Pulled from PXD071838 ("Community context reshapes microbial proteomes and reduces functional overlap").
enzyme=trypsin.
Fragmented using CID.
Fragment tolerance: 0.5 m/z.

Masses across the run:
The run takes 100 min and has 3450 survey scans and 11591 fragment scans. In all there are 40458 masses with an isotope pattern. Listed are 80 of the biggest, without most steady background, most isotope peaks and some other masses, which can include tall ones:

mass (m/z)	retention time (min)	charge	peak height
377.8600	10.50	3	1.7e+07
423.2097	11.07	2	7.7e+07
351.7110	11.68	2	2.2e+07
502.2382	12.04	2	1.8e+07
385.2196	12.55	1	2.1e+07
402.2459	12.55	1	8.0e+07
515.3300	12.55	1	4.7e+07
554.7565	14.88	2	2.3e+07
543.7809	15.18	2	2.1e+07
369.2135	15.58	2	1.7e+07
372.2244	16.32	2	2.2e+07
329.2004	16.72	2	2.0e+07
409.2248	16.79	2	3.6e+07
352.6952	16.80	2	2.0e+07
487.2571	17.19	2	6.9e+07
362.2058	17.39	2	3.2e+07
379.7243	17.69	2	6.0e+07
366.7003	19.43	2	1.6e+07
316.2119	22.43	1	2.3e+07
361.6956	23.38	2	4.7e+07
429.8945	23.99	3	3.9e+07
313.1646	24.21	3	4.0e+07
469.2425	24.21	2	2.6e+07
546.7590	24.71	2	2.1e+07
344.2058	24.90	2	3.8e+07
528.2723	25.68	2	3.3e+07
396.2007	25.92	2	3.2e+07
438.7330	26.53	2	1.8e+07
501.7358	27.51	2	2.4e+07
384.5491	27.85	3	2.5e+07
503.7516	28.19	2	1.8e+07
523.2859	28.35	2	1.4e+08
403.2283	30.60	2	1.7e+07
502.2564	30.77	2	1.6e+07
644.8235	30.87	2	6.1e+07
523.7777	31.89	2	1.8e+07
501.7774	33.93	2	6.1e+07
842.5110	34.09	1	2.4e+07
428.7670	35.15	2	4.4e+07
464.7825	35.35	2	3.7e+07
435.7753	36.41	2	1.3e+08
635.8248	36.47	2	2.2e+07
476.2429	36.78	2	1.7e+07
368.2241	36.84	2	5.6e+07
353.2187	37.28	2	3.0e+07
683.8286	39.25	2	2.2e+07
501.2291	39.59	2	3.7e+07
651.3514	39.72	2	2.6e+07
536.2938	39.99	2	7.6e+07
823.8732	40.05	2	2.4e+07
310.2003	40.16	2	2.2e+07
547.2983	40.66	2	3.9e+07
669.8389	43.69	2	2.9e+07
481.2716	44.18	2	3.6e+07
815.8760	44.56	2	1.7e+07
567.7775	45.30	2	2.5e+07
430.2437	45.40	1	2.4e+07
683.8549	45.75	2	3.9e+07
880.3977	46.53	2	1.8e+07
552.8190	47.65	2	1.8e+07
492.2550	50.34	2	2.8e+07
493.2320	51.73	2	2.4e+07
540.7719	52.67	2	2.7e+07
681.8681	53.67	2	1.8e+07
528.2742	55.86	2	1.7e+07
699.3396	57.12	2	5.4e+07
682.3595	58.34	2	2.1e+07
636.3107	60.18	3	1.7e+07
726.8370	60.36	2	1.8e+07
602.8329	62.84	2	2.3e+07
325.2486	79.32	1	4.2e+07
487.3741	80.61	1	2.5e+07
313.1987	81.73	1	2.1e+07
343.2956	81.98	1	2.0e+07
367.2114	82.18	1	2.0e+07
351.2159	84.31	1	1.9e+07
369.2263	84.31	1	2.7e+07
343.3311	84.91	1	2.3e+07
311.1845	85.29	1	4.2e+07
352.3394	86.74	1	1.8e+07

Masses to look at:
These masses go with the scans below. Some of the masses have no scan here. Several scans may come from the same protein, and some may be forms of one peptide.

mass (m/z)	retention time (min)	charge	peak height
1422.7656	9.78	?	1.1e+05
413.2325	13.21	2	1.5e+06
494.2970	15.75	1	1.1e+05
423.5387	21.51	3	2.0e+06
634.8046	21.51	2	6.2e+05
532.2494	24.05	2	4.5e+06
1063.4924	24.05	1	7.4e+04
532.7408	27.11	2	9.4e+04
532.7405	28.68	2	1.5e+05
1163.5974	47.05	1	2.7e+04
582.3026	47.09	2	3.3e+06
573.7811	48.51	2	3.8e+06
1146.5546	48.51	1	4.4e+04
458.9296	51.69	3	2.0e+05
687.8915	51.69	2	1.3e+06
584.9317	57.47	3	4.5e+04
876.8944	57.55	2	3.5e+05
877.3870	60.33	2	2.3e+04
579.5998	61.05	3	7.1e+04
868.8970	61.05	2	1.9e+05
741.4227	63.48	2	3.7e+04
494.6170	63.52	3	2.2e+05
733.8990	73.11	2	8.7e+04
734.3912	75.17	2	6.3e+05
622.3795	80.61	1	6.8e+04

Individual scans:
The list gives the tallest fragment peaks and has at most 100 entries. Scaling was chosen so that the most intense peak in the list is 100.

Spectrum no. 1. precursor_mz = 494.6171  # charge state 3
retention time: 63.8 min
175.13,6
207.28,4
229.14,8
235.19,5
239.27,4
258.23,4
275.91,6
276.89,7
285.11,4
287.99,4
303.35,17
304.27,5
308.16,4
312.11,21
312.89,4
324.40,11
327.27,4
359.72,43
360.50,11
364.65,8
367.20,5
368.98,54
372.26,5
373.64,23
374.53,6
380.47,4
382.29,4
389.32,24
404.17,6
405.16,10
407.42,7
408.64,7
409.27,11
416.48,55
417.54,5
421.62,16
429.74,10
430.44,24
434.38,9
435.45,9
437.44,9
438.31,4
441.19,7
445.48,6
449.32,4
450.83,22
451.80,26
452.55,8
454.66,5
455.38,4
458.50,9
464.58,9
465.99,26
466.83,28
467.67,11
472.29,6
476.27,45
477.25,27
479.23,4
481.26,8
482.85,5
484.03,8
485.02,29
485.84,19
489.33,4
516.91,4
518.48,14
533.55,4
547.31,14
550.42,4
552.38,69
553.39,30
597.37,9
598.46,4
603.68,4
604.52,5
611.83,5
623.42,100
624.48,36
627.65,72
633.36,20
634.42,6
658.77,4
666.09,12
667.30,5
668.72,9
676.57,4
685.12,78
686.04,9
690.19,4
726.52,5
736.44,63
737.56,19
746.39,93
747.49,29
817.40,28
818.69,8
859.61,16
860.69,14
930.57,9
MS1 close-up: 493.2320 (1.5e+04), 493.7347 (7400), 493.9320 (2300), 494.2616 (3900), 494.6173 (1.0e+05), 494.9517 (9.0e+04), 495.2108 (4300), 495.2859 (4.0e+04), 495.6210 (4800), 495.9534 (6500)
Peptide call: IDLHAPVIAYIEK [near certain, 99%]
Assigned peaks: 229.14 is b2; 258.23 is y2-H2O; 324.40 is b6++; 368.98 is y6++; 372.26 is y3-NH3; 389.32 is y3; 430.44 is b8++; 465.99 is b9++; 466.83 is y8++; 479.23 is b4; 547.31 is b10++; 550.42 is b5; 552.38 is y4; 553.39 is y4 iso1; 623.42 is y5; 624.48 is y5 iso1; 627.65 is y11++; 668.72 is b12++; 685.12 is y12++; 736.44 is y6; 737.56 is y6 iso1; 746.39 is b7; 747.49 is b7 iso1; 859.61 is b8; 930.57 is b9

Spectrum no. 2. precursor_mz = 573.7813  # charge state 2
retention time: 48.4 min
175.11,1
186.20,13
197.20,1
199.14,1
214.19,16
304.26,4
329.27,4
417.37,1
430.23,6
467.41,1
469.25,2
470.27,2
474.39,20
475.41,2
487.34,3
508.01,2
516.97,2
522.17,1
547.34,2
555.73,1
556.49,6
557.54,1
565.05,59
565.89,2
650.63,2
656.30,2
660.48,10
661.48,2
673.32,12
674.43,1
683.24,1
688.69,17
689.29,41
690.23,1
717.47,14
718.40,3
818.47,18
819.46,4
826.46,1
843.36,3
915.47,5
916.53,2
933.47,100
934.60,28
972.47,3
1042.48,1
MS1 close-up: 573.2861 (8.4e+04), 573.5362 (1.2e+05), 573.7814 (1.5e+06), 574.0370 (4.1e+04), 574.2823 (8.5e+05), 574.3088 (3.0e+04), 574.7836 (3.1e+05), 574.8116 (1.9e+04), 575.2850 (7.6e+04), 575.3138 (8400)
Peptide call: NVDTGWGLER [near certain, 99%]
Assigned peaks: 186.20 is a2; 214.19 is b2; 304.26 is y2; 329.27 is b3; 430.23 is b4; 474.39 is y4; 475.41 is y4 iso1; 487.34 is b5; 516.97 is y9++; 565.05 is precursor-H2O++; 656.30 is b6-NH3; 660.48 is y5; 661.48 is y5 iso1; 673.32 is b6; 674.43 is b6 iso1; 717.47 is y6; 718.40 is y6 iso1; 818.47 is y7; 819.46 is y7 iso1; 843.36 is b8; 915.47 is y8-H2O; 933.47 is y8; 934.60 is y8 iso1; 972.47 is b9

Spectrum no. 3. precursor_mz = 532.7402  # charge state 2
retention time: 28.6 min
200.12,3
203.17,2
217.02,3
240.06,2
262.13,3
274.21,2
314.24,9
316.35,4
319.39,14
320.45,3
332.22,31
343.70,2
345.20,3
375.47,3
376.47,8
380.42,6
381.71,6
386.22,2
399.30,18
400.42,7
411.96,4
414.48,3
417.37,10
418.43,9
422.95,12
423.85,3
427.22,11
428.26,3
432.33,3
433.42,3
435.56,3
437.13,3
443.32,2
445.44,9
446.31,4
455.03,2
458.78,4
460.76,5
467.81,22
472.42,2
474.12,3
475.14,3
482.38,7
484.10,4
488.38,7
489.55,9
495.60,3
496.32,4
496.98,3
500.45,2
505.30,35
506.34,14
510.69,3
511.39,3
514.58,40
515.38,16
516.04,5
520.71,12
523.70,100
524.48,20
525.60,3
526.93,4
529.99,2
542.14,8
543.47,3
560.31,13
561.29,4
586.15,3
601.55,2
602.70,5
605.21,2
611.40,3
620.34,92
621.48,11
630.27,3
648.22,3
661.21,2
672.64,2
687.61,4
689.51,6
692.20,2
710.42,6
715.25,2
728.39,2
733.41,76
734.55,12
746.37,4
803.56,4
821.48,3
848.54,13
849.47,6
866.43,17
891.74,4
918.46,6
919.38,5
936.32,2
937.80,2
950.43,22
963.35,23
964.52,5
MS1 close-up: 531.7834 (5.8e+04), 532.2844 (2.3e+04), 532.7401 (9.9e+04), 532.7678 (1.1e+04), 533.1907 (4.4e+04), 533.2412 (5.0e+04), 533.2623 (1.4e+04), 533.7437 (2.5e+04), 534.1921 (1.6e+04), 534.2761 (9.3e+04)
Peptide call: TN[Deamidated]DIDSVGDK [near certain, 99%]
Assigned peaks: 200.12 is b2-NH3; 262.13 is y2; 314.24 is b3-H2O; 319.39 is y3; 332.22 is b3; 417.37 is a4; 427.22 is b4-H2O; 445.44 is b4; 505.30 is y5; 506.34 is y5 iso1; 523.70 is precursor-H2O++; 560.31 is b5; 561.29 is b5 iso1; 620.34 is y6; 621.48 is y6 iso1; 630.27 is b6-NH3; 728.39 is b7-H2O; 733.41 is y7; 734.55 is y7 iso1; 746.37 is b7; 848.54 is y8; 849.47 is y8 iso1; 918.46 is b9

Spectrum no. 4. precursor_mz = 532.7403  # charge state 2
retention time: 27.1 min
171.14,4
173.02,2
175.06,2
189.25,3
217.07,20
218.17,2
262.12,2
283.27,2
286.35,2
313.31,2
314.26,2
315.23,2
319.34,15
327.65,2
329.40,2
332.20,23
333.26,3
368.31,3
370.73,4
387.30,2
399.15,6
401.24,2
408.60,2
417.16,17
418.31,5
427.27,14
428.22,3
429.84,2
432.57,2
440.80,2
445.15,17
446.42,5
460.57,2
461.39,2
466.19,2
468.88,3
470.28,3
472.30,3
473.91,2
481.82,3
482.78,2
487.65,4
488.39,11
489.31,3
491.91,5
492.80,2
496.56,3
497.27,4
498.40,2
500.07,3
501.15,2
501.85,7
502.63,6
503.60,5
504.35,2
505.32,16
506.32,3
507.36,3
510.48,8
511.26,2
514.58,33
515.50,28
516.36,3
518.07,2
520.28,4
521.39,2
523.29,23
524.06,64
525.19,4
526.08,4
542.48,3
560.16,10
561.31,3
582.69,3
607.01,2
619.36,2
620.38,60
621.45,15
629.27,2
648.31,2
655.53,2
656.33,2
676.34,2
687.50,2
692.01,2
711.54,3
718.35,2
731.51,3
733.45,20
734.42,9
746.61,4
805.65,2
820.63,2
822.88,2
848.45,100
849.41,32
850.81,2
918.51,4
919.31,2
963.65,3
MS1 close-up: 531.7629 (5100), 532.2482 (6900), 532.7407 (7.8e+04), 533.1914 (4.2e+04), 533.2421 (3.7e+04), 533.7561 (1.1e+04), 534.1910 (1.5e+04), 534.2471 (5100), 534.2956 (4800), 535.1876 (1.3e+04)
Same precursor as scan 3, but 2 min earlier. Recurring here: that scan's b4, b5, b9, y3, y5, y6, y7 and y8.
Peptide call: TN[Deamidated]DIDSVGDK [very likely, 95%]
Assigned peaks: 217.07 is b2; 319.34 is y3; 332.20 is b3; 417.16 is a4; 418.31 is y4; 427.27 is b4-H2O; 445.15 is b4; 488.39 is y5-NH3; 489.31 is y5-NH3 iso1; 505.32 is y5; 506.32 is y5 iso1; 524.06 is precursor-H2O++; 560.16 is b5; 561.31 is b5 iso1; 620.38 is y6; 621.45 is y6 iso1; 629.27 is b6-H2O; 718.35 is a7; 733.45 is y7; 734.42 is y7 iso1; 848.45 is y8; 849.41 is y8 iso1; 918.51 is b9; 919.31 is b9 iso1

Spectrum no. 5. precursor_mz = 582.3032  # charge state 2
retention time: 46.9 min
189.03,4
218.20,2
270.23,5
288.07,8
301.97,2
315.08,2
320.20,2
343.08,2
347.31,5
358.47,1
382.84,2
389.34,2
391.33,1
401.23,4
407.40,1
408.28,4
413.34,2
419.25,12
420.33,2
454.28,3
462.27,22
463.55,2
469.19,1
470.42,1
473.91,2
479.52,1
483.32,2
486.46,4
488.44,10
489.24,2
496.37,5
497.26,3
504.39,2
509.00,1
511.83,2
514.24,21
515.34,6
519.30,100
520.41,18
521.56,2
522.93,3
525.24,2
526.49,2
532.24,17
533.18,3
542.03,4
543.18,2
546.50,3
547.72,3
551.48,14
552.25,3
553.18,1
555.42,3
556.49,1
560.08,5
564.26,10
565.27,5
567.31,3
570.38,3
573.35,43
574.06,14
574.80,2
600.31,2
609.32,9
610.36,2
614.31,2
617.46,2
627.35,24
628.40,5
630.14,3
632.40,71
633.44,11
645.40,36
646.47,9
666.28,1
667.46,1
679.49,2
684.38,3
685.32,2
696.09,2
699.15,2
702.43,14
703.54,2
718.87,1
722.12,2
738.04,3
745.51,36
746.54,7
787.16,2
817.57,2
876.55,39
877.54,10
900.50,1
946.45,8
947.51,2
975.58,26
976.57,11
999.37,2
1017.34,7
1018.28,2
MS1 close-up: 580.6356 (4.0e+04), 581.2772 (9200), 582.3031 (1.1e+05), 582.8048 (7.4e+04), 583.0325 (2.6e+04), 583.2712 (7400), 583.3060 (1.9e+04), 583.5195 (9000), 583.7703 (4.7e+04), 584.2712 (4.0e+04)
Peptide call: TSVMLIGDEAK [near certain, 99%]
Assigned peaks: 218.20 is y2; 270.23 is b3-H2O; 347.31 is y3; 401.23 is b4-H2O; 419.25 is b4; 420.33 is b4 iso1; 462.27 is y4; 488.44 is y9++; 514.24 is b5-H2O; 515.34 is b5-H2O iso1; 519.30 is y5; 520.41 is y5 iso1; 532.24 is b5; 533.18 is b5 iso1; 573.35 is precursor-H2O++; 614.31 is y6-H2O; 617.46 is a6; 627.35 is b6-H2O; 628.40 is b6-H2O iso1; 632.40 is y6; 633.44 is y6 iso1; 645.40 is b6; 646.47 is b6 iso1; 684.38 is b7-H2O; 702.43 is b7; 703.54 is b7 iso1; 745.51 is y7; 746.54 is y7 iso1; 817.57 is b8; 876.55 is y8; 877.54 is y8 iso1; 946.45 is b9; 947.51 is b9 iso1; 975.58 is y9; 976.57 is y9 iso1

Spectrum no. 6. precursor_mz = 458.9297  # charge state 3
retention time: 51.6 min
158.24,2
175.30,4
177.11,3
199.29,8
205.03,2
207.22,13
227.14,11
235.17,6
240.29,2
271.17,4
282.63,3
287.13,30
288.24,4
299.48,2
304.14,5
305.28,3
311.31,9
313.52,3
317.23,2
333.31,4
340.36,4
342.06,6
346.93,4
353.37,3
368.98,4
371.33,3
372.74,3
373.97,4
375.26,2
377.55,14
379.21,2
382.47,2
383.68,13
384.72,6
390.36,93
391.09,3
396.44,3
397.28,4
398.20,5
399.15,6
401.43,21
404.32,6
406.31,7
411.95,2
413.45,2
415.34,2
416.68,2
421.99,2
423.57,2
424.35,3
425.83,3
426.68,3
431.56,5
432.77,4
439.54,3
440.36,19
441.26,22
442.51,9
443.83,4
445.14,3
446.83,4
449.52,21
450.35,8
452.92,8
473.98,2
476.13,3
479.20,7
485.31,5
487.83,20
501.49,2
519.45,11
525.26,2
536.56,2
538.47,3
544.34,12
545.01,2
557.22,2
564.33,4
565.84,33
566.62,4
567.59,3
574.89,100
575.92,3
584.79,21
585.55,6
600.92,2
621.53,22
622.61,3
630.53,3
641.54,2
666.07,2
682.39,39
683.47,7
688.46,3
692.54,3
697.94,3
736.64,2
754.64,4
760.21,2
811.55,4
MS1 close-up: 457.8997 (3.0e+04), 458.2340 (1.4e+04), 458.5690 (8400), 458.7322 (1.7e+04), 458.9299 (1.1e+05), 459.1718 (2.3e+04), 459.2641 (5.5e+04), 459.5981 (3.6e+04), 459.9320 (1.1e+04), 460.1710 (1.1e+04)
Peptide call: LLPSNTGAGYILR [near certain, 99%]
Assigned peaks: 175.30 is y1; 227.14 is b2; 311.31 is y5++; 401.43 is y3; 487.83 is b10++; 544.34 is b11++; 565.84 is y11-H2O++; 574.89 is y11++; 621.53 is y5; 622.61 is y5 iso1; 692.54 is y6; 811.55 is b9

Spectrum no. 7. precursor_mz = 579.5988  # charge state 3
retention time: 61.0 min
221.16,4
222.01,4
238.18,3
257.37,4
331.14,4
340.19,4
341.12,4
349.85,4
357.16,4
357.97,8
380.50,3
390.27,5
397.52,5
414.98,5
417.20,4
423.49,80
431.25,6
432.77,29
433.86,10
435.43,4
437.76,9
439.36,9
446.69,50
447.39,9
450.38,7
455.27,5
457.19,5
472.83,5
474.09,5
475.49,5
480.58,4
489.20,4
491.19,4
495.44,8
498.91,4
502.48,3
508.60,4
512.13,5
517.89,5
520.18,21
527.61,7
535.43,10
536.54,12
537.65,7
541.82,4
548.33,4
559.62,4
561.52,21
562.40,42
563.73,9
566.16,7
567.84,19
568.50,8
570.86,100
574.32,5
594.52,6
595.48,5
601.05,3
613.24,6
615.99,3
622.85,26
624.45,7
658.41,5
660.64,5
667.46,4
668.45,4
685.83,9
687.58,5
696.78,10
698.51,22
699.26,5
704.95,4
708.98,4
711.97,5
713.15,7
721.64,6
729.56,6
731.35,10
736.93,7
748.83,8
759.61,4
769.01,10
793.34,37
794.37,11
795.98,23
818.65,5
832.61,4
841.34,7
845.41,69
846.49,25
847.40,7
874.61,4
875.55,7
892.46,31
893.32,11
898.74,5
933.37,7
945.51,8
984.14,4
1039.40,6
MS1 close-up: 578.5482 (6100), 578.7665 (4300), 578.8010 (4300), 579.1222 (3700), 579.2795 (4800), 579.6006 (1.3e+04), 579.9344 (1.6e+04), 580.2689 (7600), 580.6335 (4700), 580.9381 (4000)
Peptide call: YTEIGNDVFMQYEK [very likely, 90%]
Assigned peaks: 423.49 is y6++; 437.76 is b8-H2O++; 439.36 is y3; 446.69 is b8++; 520.18 is b9++; 698.51 is y5; 731.35 is b12++; 736.93 is y12++; 793.34 is b7; 794.37 is b7 iso1; 795.98 is b13++; 845.41 is y6; 846.49 is y6 iso1; 892.46 is b8; 893.32 is b8 iso1

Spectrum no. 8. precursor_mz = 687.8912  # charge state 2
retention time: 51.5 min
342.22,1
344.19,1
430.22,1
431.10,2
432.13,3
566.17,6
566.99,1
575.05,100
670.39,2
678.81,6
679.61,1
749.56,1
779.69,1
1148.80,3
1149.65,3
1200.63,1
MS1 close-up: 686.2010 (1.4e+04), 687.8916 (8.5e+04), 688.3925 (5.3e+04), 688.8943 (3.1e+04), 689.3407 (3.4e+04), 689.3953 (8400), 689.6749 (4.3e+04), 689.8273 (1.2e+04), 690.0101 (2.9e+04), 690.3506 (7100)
Peptide call: LLPSNTGAGYILR [very likely, 90%]
Assigned peaks: 566.17 is y11-H2O++; 575.05 is y11++; 678.81 is precursor-H2O++; 1148.80 is y11; 1149.65 is y11 iso1

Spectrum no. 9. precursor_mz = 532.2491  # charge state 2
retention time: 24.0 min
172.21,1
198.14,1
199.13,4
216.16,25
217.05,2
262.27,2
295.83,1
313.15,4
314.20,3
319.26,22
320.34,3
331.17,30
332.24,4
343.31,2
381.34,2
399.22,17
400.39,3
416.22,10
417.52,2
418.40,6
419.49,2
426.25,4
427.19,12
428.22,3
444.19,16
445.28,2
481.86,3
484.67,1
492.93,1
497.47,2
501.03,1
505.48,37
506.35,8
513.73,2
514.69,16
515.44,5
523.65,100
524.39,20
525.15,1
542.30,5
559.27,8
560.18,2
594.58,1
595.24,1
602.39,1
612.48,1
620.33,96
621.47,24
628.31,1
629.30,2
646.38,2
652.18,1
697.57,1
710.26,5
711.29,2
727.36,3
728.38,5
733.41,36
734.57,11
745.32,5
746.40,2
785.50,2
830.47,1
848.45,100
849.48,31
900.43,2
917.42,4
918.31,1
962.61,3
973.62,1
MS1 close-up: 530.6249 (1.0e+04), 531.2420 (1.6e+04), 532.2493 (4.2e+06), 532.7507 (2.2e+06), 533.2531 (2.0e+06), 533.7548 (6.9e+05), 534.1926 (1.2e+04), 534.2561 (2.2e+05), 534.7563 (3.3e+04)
Relative to scan 3, this peptide measures about 0.98 Da lighter. Recurring here: scan 3's y2, y3, y5, y6, y7 and y8.
Peptide call: TNDIDSVGDK [near certain, 99%]
Assigned peaks: 199.13 is b2-NH3; 216.16 is b2; 262.27 is y2; 313.15 is b3-H2O; 319.26 is y3; 331.17 is b3; 416.22 is a4; 418.40 is y4; 419.49 is y4 iso1; 426.25 is b4-H2O; 427.19 is b4-NH3; 428.22 is b4-NH3 iso1; 444.19 is b4; 445.28 is b4 iso1; 481.86 is y9++; 505.48 is y5; 506.35 is y5 iso1; 523.65 is precursor-H2O++; 542.30 is b5-NH3; 559.27 is b5; 560.18 is b5 iso1; 620.33 is y6; 621.47 is y6 iso1; 629.30 is b6-NH3; 646.38 is b6; 727.36 is b7-H2O; 728.38 is b7-NH3; 733.41 is y7; 734.57 is y7 iso1; 745.32 is b7; 746.40 is b7 iso1; 848.45 is y8; 849.48 is y8 iso1; 917.42 is b9; 918.31 is b9 iso1; 962.61 is y9

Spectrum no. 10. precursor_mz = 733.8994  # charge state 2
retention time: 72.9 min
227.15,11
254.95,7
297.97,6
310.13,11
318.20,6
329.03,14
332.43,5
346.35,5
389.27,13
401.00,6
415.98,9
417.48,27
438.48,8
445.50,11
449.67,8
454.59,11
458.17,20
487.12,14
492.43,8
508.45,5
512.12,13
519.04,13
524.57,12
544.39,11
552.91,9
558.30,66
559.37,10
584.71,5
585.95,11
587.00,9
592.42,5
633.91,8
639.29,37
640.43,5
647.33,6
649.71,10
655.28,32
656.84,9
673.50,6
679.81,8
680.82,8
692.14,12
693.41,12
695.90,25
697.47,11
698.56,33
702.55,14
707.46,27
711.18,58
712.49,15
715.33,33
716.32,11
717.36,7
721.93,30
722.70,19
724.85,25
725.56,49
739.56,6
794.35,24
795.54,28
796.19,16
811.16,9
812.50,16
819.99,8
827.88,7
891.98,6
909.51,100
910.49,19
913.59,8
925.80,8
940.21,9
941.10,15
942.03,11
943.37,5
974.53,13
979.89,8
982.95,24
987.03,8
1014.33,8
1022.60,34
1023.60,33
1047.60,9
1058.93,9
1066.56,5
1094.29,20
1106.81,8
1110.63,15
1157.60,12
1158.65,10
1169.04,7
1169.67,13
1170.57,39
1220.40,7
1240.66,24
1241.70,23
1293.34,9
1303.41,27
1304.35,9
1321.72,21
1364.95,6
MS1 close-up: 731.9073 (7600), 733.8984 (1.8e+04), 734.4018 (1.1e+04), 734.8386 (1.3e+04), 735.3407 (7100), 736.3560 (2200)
Peptide call: ILAFLNGVDDVYK [near certain, 99%]
Assigned peaks: 227.15 is b2; 310.13 is y2; 558.30 is b5; 559.37 is b5 iso1; 639.29 is y5; 640.43 is y5 iso1; 712.49 is b7-NH3; 724.85 is precursor-H2O++; 795.54 is y7; 909.51 is y8; 910.49 is y8 iso1; 1022.60 is y9; 1157.60 is b11; 1158.65 is b11 iso1; 1169.67 is y10; 1240.66 is y11; 1241.70 is y11 iso1

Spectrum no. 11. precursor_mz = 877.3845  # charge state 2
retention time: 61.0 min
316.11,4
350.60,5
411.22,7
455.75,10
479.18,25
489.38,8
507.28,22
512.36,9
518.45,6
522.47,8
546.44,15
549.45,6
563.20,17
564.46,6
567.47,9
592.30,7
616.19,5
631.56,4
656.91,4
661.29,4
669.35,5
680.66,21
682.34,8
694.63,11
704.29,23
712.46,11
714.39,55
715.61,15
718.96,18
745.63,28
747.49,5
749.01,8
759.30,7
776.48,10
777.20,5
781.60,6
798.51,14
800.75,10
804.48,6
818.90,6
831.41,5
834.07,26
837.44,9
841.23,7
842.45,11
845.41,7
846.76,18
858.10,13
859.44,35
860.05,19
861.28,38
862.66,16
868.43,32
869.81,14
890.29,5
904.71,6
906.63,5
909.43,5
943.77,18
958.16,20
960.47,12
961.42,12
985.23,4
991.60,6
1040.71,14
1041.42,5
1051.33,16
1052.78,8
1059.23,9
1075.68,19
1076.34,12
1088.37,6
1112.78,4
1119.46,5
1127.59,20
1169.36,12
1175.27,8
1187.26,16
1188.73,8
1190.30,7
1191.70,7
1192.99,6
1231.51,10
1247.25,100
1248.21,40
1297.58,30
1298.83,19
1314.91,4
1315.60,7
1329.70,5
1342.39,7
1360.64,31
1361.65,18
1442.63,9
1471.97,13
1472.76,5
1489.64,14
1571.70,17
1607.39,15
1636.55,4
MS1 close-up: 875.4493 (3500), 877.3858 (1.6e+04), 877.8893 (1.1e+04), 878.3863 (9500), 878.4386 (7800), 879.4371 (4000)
Peptide call: YTEIGN[Deamidated]DVFM[Oxidation]QYEK [very likely, 90%]
Assigned peaks: 479.18 is a4; 489.38 is b4-H2O; 507.28 is b4; 546.44 is b5-H2O; 549.45 is y4-H2O; 564.46 is b5; 567.47 is y4; 661.29 is b6-H2O; 714.39 is y5; 745.63 is y12++; 776.48 is b7-H2O; 777.20 is b7-NH3; 861.28 is y6; 868.43 is precursor-H2O++; 960.47 is y7; 1075.68 is y8; 1247.25 is y10; 1248.21 is y10 iso1; 1297.58 is b11-H2O; 1315.60 is b11; 1360.64 is y11; 1361.65 is y11 iso1; 1489.64 is y12

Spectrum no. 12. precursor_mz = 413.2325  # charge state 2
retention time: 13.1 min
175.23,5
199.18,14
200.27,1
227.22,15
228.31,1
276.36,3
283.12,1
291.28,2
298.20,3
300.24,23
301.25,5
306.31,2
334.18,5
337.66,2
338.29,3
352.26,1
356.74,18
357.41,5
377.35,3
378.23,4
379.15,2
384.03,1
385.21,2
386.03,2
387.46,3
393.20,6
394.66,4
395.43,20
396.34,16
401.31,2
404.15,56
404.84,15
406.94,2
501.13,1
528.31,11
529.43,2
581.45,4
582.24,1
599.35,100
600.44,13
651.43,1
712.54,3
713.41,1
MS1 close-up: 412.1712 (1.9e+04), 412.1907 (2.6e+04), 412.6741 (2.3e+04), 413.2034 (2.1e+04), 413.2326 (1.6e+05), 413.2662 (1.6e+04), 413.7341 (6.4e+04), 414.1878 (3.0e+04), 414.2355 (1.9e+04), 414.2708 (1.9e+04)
Peptide call: ILADHTR [very likely, 95%]
Assigned peaks: 175.23 is y1; 199.18 is a2; 227.22 is b2; 276.36 is y2; 298.20 is b3; 300.24 is y5++; 356.74 is y6++; 395.43 is b4-H2O or y3-H2O; 404.15 is precursor-H2O++; 528.31 is y4; 529.43 is y4 iso1; 581.45 is y5-H2O; 599.35 is y5; 600.44 is y5 iso1; 712.54 is y6; 713.41 is y6 iso1

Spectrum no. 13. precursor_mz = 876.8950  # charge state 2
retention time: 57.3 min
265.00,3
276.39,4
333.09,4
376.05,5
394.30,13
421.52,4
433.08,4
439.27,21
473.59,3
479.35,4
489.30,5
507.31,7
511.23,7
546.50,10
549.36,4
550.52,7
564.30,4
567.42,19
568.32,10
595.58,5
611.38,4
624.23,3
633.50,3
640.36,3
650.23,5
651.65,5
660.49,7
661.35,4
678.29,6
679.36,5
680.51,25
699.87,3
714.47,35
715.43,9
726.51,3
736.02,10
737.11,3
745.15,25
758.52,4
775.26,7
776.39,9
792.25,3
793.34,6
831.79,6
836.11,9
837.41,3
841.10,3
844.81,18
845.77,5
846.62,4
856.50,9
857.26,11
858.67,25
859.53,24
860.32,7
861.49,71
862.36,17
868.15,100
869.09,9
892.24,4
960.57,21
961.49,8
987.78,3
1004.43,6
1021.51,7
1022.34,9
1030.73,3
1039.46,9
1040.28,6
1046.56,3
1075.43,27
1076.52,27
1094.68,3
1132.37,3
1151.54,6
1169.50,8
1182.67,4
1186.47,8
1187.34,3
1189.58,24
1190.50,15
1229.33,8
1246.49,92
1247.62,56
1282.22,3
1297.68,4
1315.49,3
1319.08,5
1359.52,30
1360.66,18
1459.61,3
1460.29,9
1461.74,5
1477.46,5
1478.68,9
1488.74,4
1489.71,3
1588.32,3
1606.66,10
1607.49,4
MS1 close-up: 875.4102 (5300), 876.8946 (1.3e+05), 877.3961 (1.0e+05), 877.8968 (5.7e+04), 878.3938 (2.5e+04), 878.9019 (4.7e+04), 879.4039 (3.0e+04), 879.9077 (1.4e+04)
Relative to scan 11, the neutral mass is about 0.98 Da lighter. The peaks in common include that scan's b4, b5, y4, y5, y6, y7, y8 and y12++.
Peptide call: YTEIGNDVFM[Oxidation]QYEK [near certain, 99%]
Assigned peaks: 276.39 is y2; 394.30 is b3; 439.27 is y3; 479.35 is a4; 489.30 is b4-H2O; 507.31 is b4; 546.50 is b5-H2O; 549.36 is y4-H2O; 564.30 is b5; 567.42 is y4; 660.49 is b6-H2O; 678.29 is b6; 680.51 is y11++; 714.47 is y5; 715.43 is y5 iso1; 736.02 is y12-H2O++; 745.15 is y12++; 775.26 is b7-H2O; 776.39 is b7-NH3; 793.34 is b7; 861.49 is y6; 862.36 is y6 iso1; 868.15 is precursor-H2O++; 960.57 is y7; 961.49 is y7 iso1; 1021.51 is b9-H2O; 1039.46 is b9; 1040.28 is b9 iso1; 1075.43 is y8; 1169.50 is b10-NH3; 1186.47 is b10; 1187.34 is b10 iso1; 1189.58 is y9; 1190.50 is y9 iso1; 1246.49 is y10; 1247.62 is y10 iso1; 1297.68 is b11-NH3; 1359.52 is y11; 1360.66 is y11 iso1; 1459.61 is b12-H2O; 1488.74 is y12; 1489.71 is y12 iso1; 1606.66 is b13; 1607.49 is b13 iso1

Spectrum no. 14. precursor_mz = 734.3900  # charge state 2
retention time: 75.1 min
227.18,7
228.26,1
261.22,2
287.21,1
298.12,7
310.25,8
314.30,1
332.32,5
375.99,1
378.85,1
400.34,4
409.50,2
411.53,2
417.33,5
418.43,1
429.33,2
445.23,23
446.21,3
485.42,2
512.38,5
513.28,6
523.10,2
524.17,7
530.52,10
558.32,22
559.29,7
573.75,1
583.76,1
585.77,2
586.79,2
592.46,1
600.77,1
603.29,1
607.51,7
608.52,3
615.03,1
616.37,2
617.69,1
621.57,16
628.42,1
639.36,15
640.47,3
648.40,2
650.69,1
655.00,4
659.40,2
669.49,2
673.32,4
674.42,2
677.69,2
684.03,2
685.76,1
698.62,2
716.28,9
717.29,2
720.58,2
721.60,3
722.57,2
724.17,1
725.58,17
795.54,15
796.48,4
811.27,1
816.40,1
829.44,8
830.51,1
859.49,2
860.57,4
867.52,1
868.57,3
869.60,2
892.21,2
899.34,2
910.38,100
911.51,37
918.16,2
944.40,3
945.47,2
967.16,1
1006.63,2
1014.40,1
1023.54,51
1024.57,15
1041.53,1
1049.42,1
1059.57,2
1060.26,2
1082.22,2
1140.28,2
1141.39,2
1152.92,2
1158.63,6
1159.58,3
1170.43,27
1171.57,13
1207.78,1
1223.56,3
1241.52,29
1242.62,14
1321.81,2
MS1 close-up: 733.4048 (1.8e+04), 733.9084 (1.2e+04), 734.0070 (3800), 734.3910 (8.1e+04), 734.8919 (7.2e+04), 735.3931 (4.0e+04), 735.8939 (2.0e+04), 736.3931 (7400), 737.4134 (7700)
Relative to scan 10, this peptide measures about 0.98 Da heavier. Shared peaks include that scan's b2, b5, y2, y5 and y7.
Peptide call: ILAFLN[Deamidated]GVDDVYK [near certain, 99%]
Assigned peaks: 227.18 is b2; 298.12 is b3; 310.25 is y2; 417.33 is a4; 445.23 is b4; 446.21 is b4 iso1; 512.38 is y9++; 524.17 is y4; 530.52 is a5; 558.32 is b5; 559.29 is b5 iso1; 585.77 is y10++; 621.57 is y11++; 639.36 is y5; 640.47 is y5 iso1; 673.32 is b6; 674.42 is b6 iso1; 725.58 is precursor-H2O++; 795.54 is y7; 796.48 is y7 iso1; 829.44 is b8; 830.51 is b8 iso1; 910.38 is y8; 911.51 is y8 iso1; 944.40 is b9; 1023.54 is y9; 1024.57 is y9 iso1; 1158.63 is b11; 1159.58 is b11 iso1; 1170.43 is y10; 1171.57 is y10 iso1; 1223.56 is y11-H2O; 1241.52 is y11; 1242.62 is y11 iso1

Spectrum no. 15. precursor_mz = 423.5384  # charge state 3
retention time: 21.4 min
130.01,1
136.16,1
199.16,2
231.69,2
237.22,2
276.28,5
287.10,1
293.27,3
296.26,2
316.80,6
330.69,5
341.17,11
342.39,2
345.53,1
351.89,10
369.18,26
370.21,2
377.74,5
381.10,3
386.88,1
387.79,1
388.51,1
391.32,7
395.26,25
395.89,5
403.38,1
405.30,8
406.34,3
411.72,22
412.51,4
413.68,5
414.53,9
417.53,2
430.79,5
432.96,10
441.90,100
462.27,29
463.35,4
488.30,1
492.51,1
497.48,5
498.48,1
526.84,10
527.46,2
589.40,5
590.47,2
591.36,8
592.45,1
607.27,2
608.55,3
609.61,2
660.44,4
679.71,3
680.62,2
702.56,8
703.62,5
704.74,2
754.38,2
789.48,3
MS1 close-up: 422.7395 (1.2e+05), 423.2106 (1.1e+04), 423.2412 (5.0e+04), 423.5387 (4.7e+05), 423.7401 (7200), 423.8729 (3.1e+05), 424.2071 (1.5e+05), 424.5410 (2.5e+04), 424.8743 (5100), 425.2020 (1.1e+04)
Peptide call: ESGIKYEADEK [near certain, 99%]
Assigned peaks: 199.16 is b2-H2O; 231.69 is y4++; 276.28 is y2; 296.26 is y5++; 351.89 is y9+++; 377.74 is y6++; 391.32 is y3; 395.26 is b7-H2O++; 432.96 is y7-H2O++; 441.90 is y7++; 462.27 is y4; 463.35 is y4 iso1; 526.84 is y9++; 591.36 is y5; 592.45 is y5 iso1; 660.44 is b6-H2O; 789.48 is b7-H2O

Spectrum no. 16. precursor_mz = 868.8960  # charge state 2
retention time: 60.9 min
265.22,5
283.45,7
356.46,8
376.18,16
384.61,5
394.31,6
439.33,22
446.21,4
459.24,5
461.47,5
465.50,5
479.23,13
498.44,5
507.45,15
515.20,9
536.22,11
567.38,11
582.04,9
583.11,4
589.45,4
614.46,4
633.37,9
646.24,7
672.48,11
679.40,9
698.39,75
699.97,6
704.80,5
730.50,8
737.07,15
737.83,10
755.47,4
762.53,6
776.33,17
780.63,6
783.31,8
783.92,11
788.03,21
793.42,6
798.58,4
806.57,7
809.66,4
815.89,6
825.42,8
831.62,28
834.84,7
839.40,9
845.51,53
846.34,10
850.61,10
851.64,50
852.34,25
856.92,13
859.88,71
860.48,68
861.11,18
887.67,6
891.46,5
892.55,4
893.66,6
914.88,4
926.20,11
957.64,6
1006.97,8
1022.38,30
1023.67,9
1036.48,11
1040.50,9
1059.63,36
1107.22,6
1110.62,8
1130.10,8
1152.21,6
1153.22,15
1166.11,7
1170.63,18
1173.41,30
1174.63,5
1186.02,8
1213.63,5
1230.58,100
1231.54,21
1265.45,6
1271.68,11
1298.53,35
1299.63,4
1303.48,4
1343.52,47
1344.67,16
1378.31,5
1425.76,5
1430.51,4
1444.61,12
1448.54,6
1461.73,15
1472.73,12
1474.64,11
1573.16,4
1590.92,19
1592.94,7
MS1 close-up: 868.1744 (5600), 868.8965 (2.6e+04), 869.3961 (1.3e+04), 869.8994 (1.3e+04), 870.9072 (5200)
The same neutral mass as scan 7, at another charge and at about the same time. The peaks in common include scan 7's b7, y3, y5, y6 and y12++.
Peptide call: YTEIGNDVFMQYEK [near certain, 99%]
Assigned peaks: 265.22 is b2; 376.18 is b3-H2O; 394.31 is b3; 439.33 is y3; 479.23 is a4; 507.45 is b4; 536.22 is a5; 567.38 is y4; 672.48 is y11++; 698.39 is y5; 737.07 is y12++; 776.33 is b7-NH3; 793.42 is b7; 845.51 is y6; 846.34 is y6 iso1; 859.88 is precursor-H2O++; 1059.63 is y8; 1170.63 is b10; 1173.41 is y9; 1213.63 is y10-NH3; 1230.58 is y10; 1231.54 is y10 iso1; 1298.53 is b11; 1299.63 is b11 iso1; 1343.52 is y11; 1344.67 is y11 iso1; 1444.61 is b12-NH3; 1461.73 is b12; 1472.73 is y12; 1590.92 is b13

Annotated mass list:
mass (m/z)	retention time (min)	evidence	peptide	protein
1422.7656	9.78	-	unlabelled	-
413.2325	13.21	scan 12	ILADHTR	alaS
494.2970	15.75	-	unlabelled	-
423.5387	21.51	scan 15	ESGIKYEADEK	alaS
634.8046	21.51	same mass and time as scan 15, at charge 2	ESGIKYEADEK	alaS
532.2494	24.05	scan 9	TNDIDSVGDK	alaS
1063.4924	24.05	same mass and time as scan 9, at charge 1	TNDIDSVGDK	alaS
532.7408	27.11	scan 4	TN[Deamidated]DIDSVGDK	alaS
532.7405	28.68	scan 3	TN[Deamidated]DIDSVGDK	alaS
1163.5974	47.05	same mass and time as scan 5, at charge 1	TSVMLIGDEAK	alaS
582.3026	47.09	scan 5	TSVMLIGDEAK	alaS
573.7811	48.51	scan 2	NVDTGWGLER	alaS
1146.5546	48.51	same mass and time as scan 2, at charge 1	NVDTGWGLER	alaS
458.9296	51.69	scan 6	LLPSNTGAGYILR	alaS
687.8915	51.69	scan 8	LLPSNTGAGYILR	alaS
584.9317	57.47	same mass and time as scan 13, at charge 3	YTEIGNDVFM[Oxidation]QYEK	alaS
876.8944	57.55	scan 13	YTEIGNDVFM[Oxidation]QYEK	alaS
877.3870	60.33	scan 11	YTEIGN[Deamidated]DVFM[Oxidation]QYEK	alaS
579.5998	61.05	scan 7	YTEIGNDVFMQYEK	alaS
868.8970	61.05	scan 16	YTEIGNDVFMQYEK	alaS
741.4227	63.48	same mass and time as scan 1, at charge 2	IDLHAPVIAYIEK	alaS
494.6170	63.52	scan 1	IDLHAPVIAYIEK	alaS
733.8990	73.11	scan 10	ILAFLNGVDDVYK	alaS
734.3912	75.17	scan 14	ILAFLN[Deamidated]GVDDVYK	alaS
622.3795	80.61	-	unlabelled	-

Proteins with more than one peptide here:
- Scans 1, 2, 3, 4, 5, 6, 7, 8, 9, 10, 11, 12, 13, 14, 15 and 16: 9 peptides of Alanine--tRNA ligase (alaS, A0A1M5ZIY5, Butyrivibrio fibrisolvens). These scans cover residues 72-81, 198-211, 224-270 and 277-307 of its 884 residues.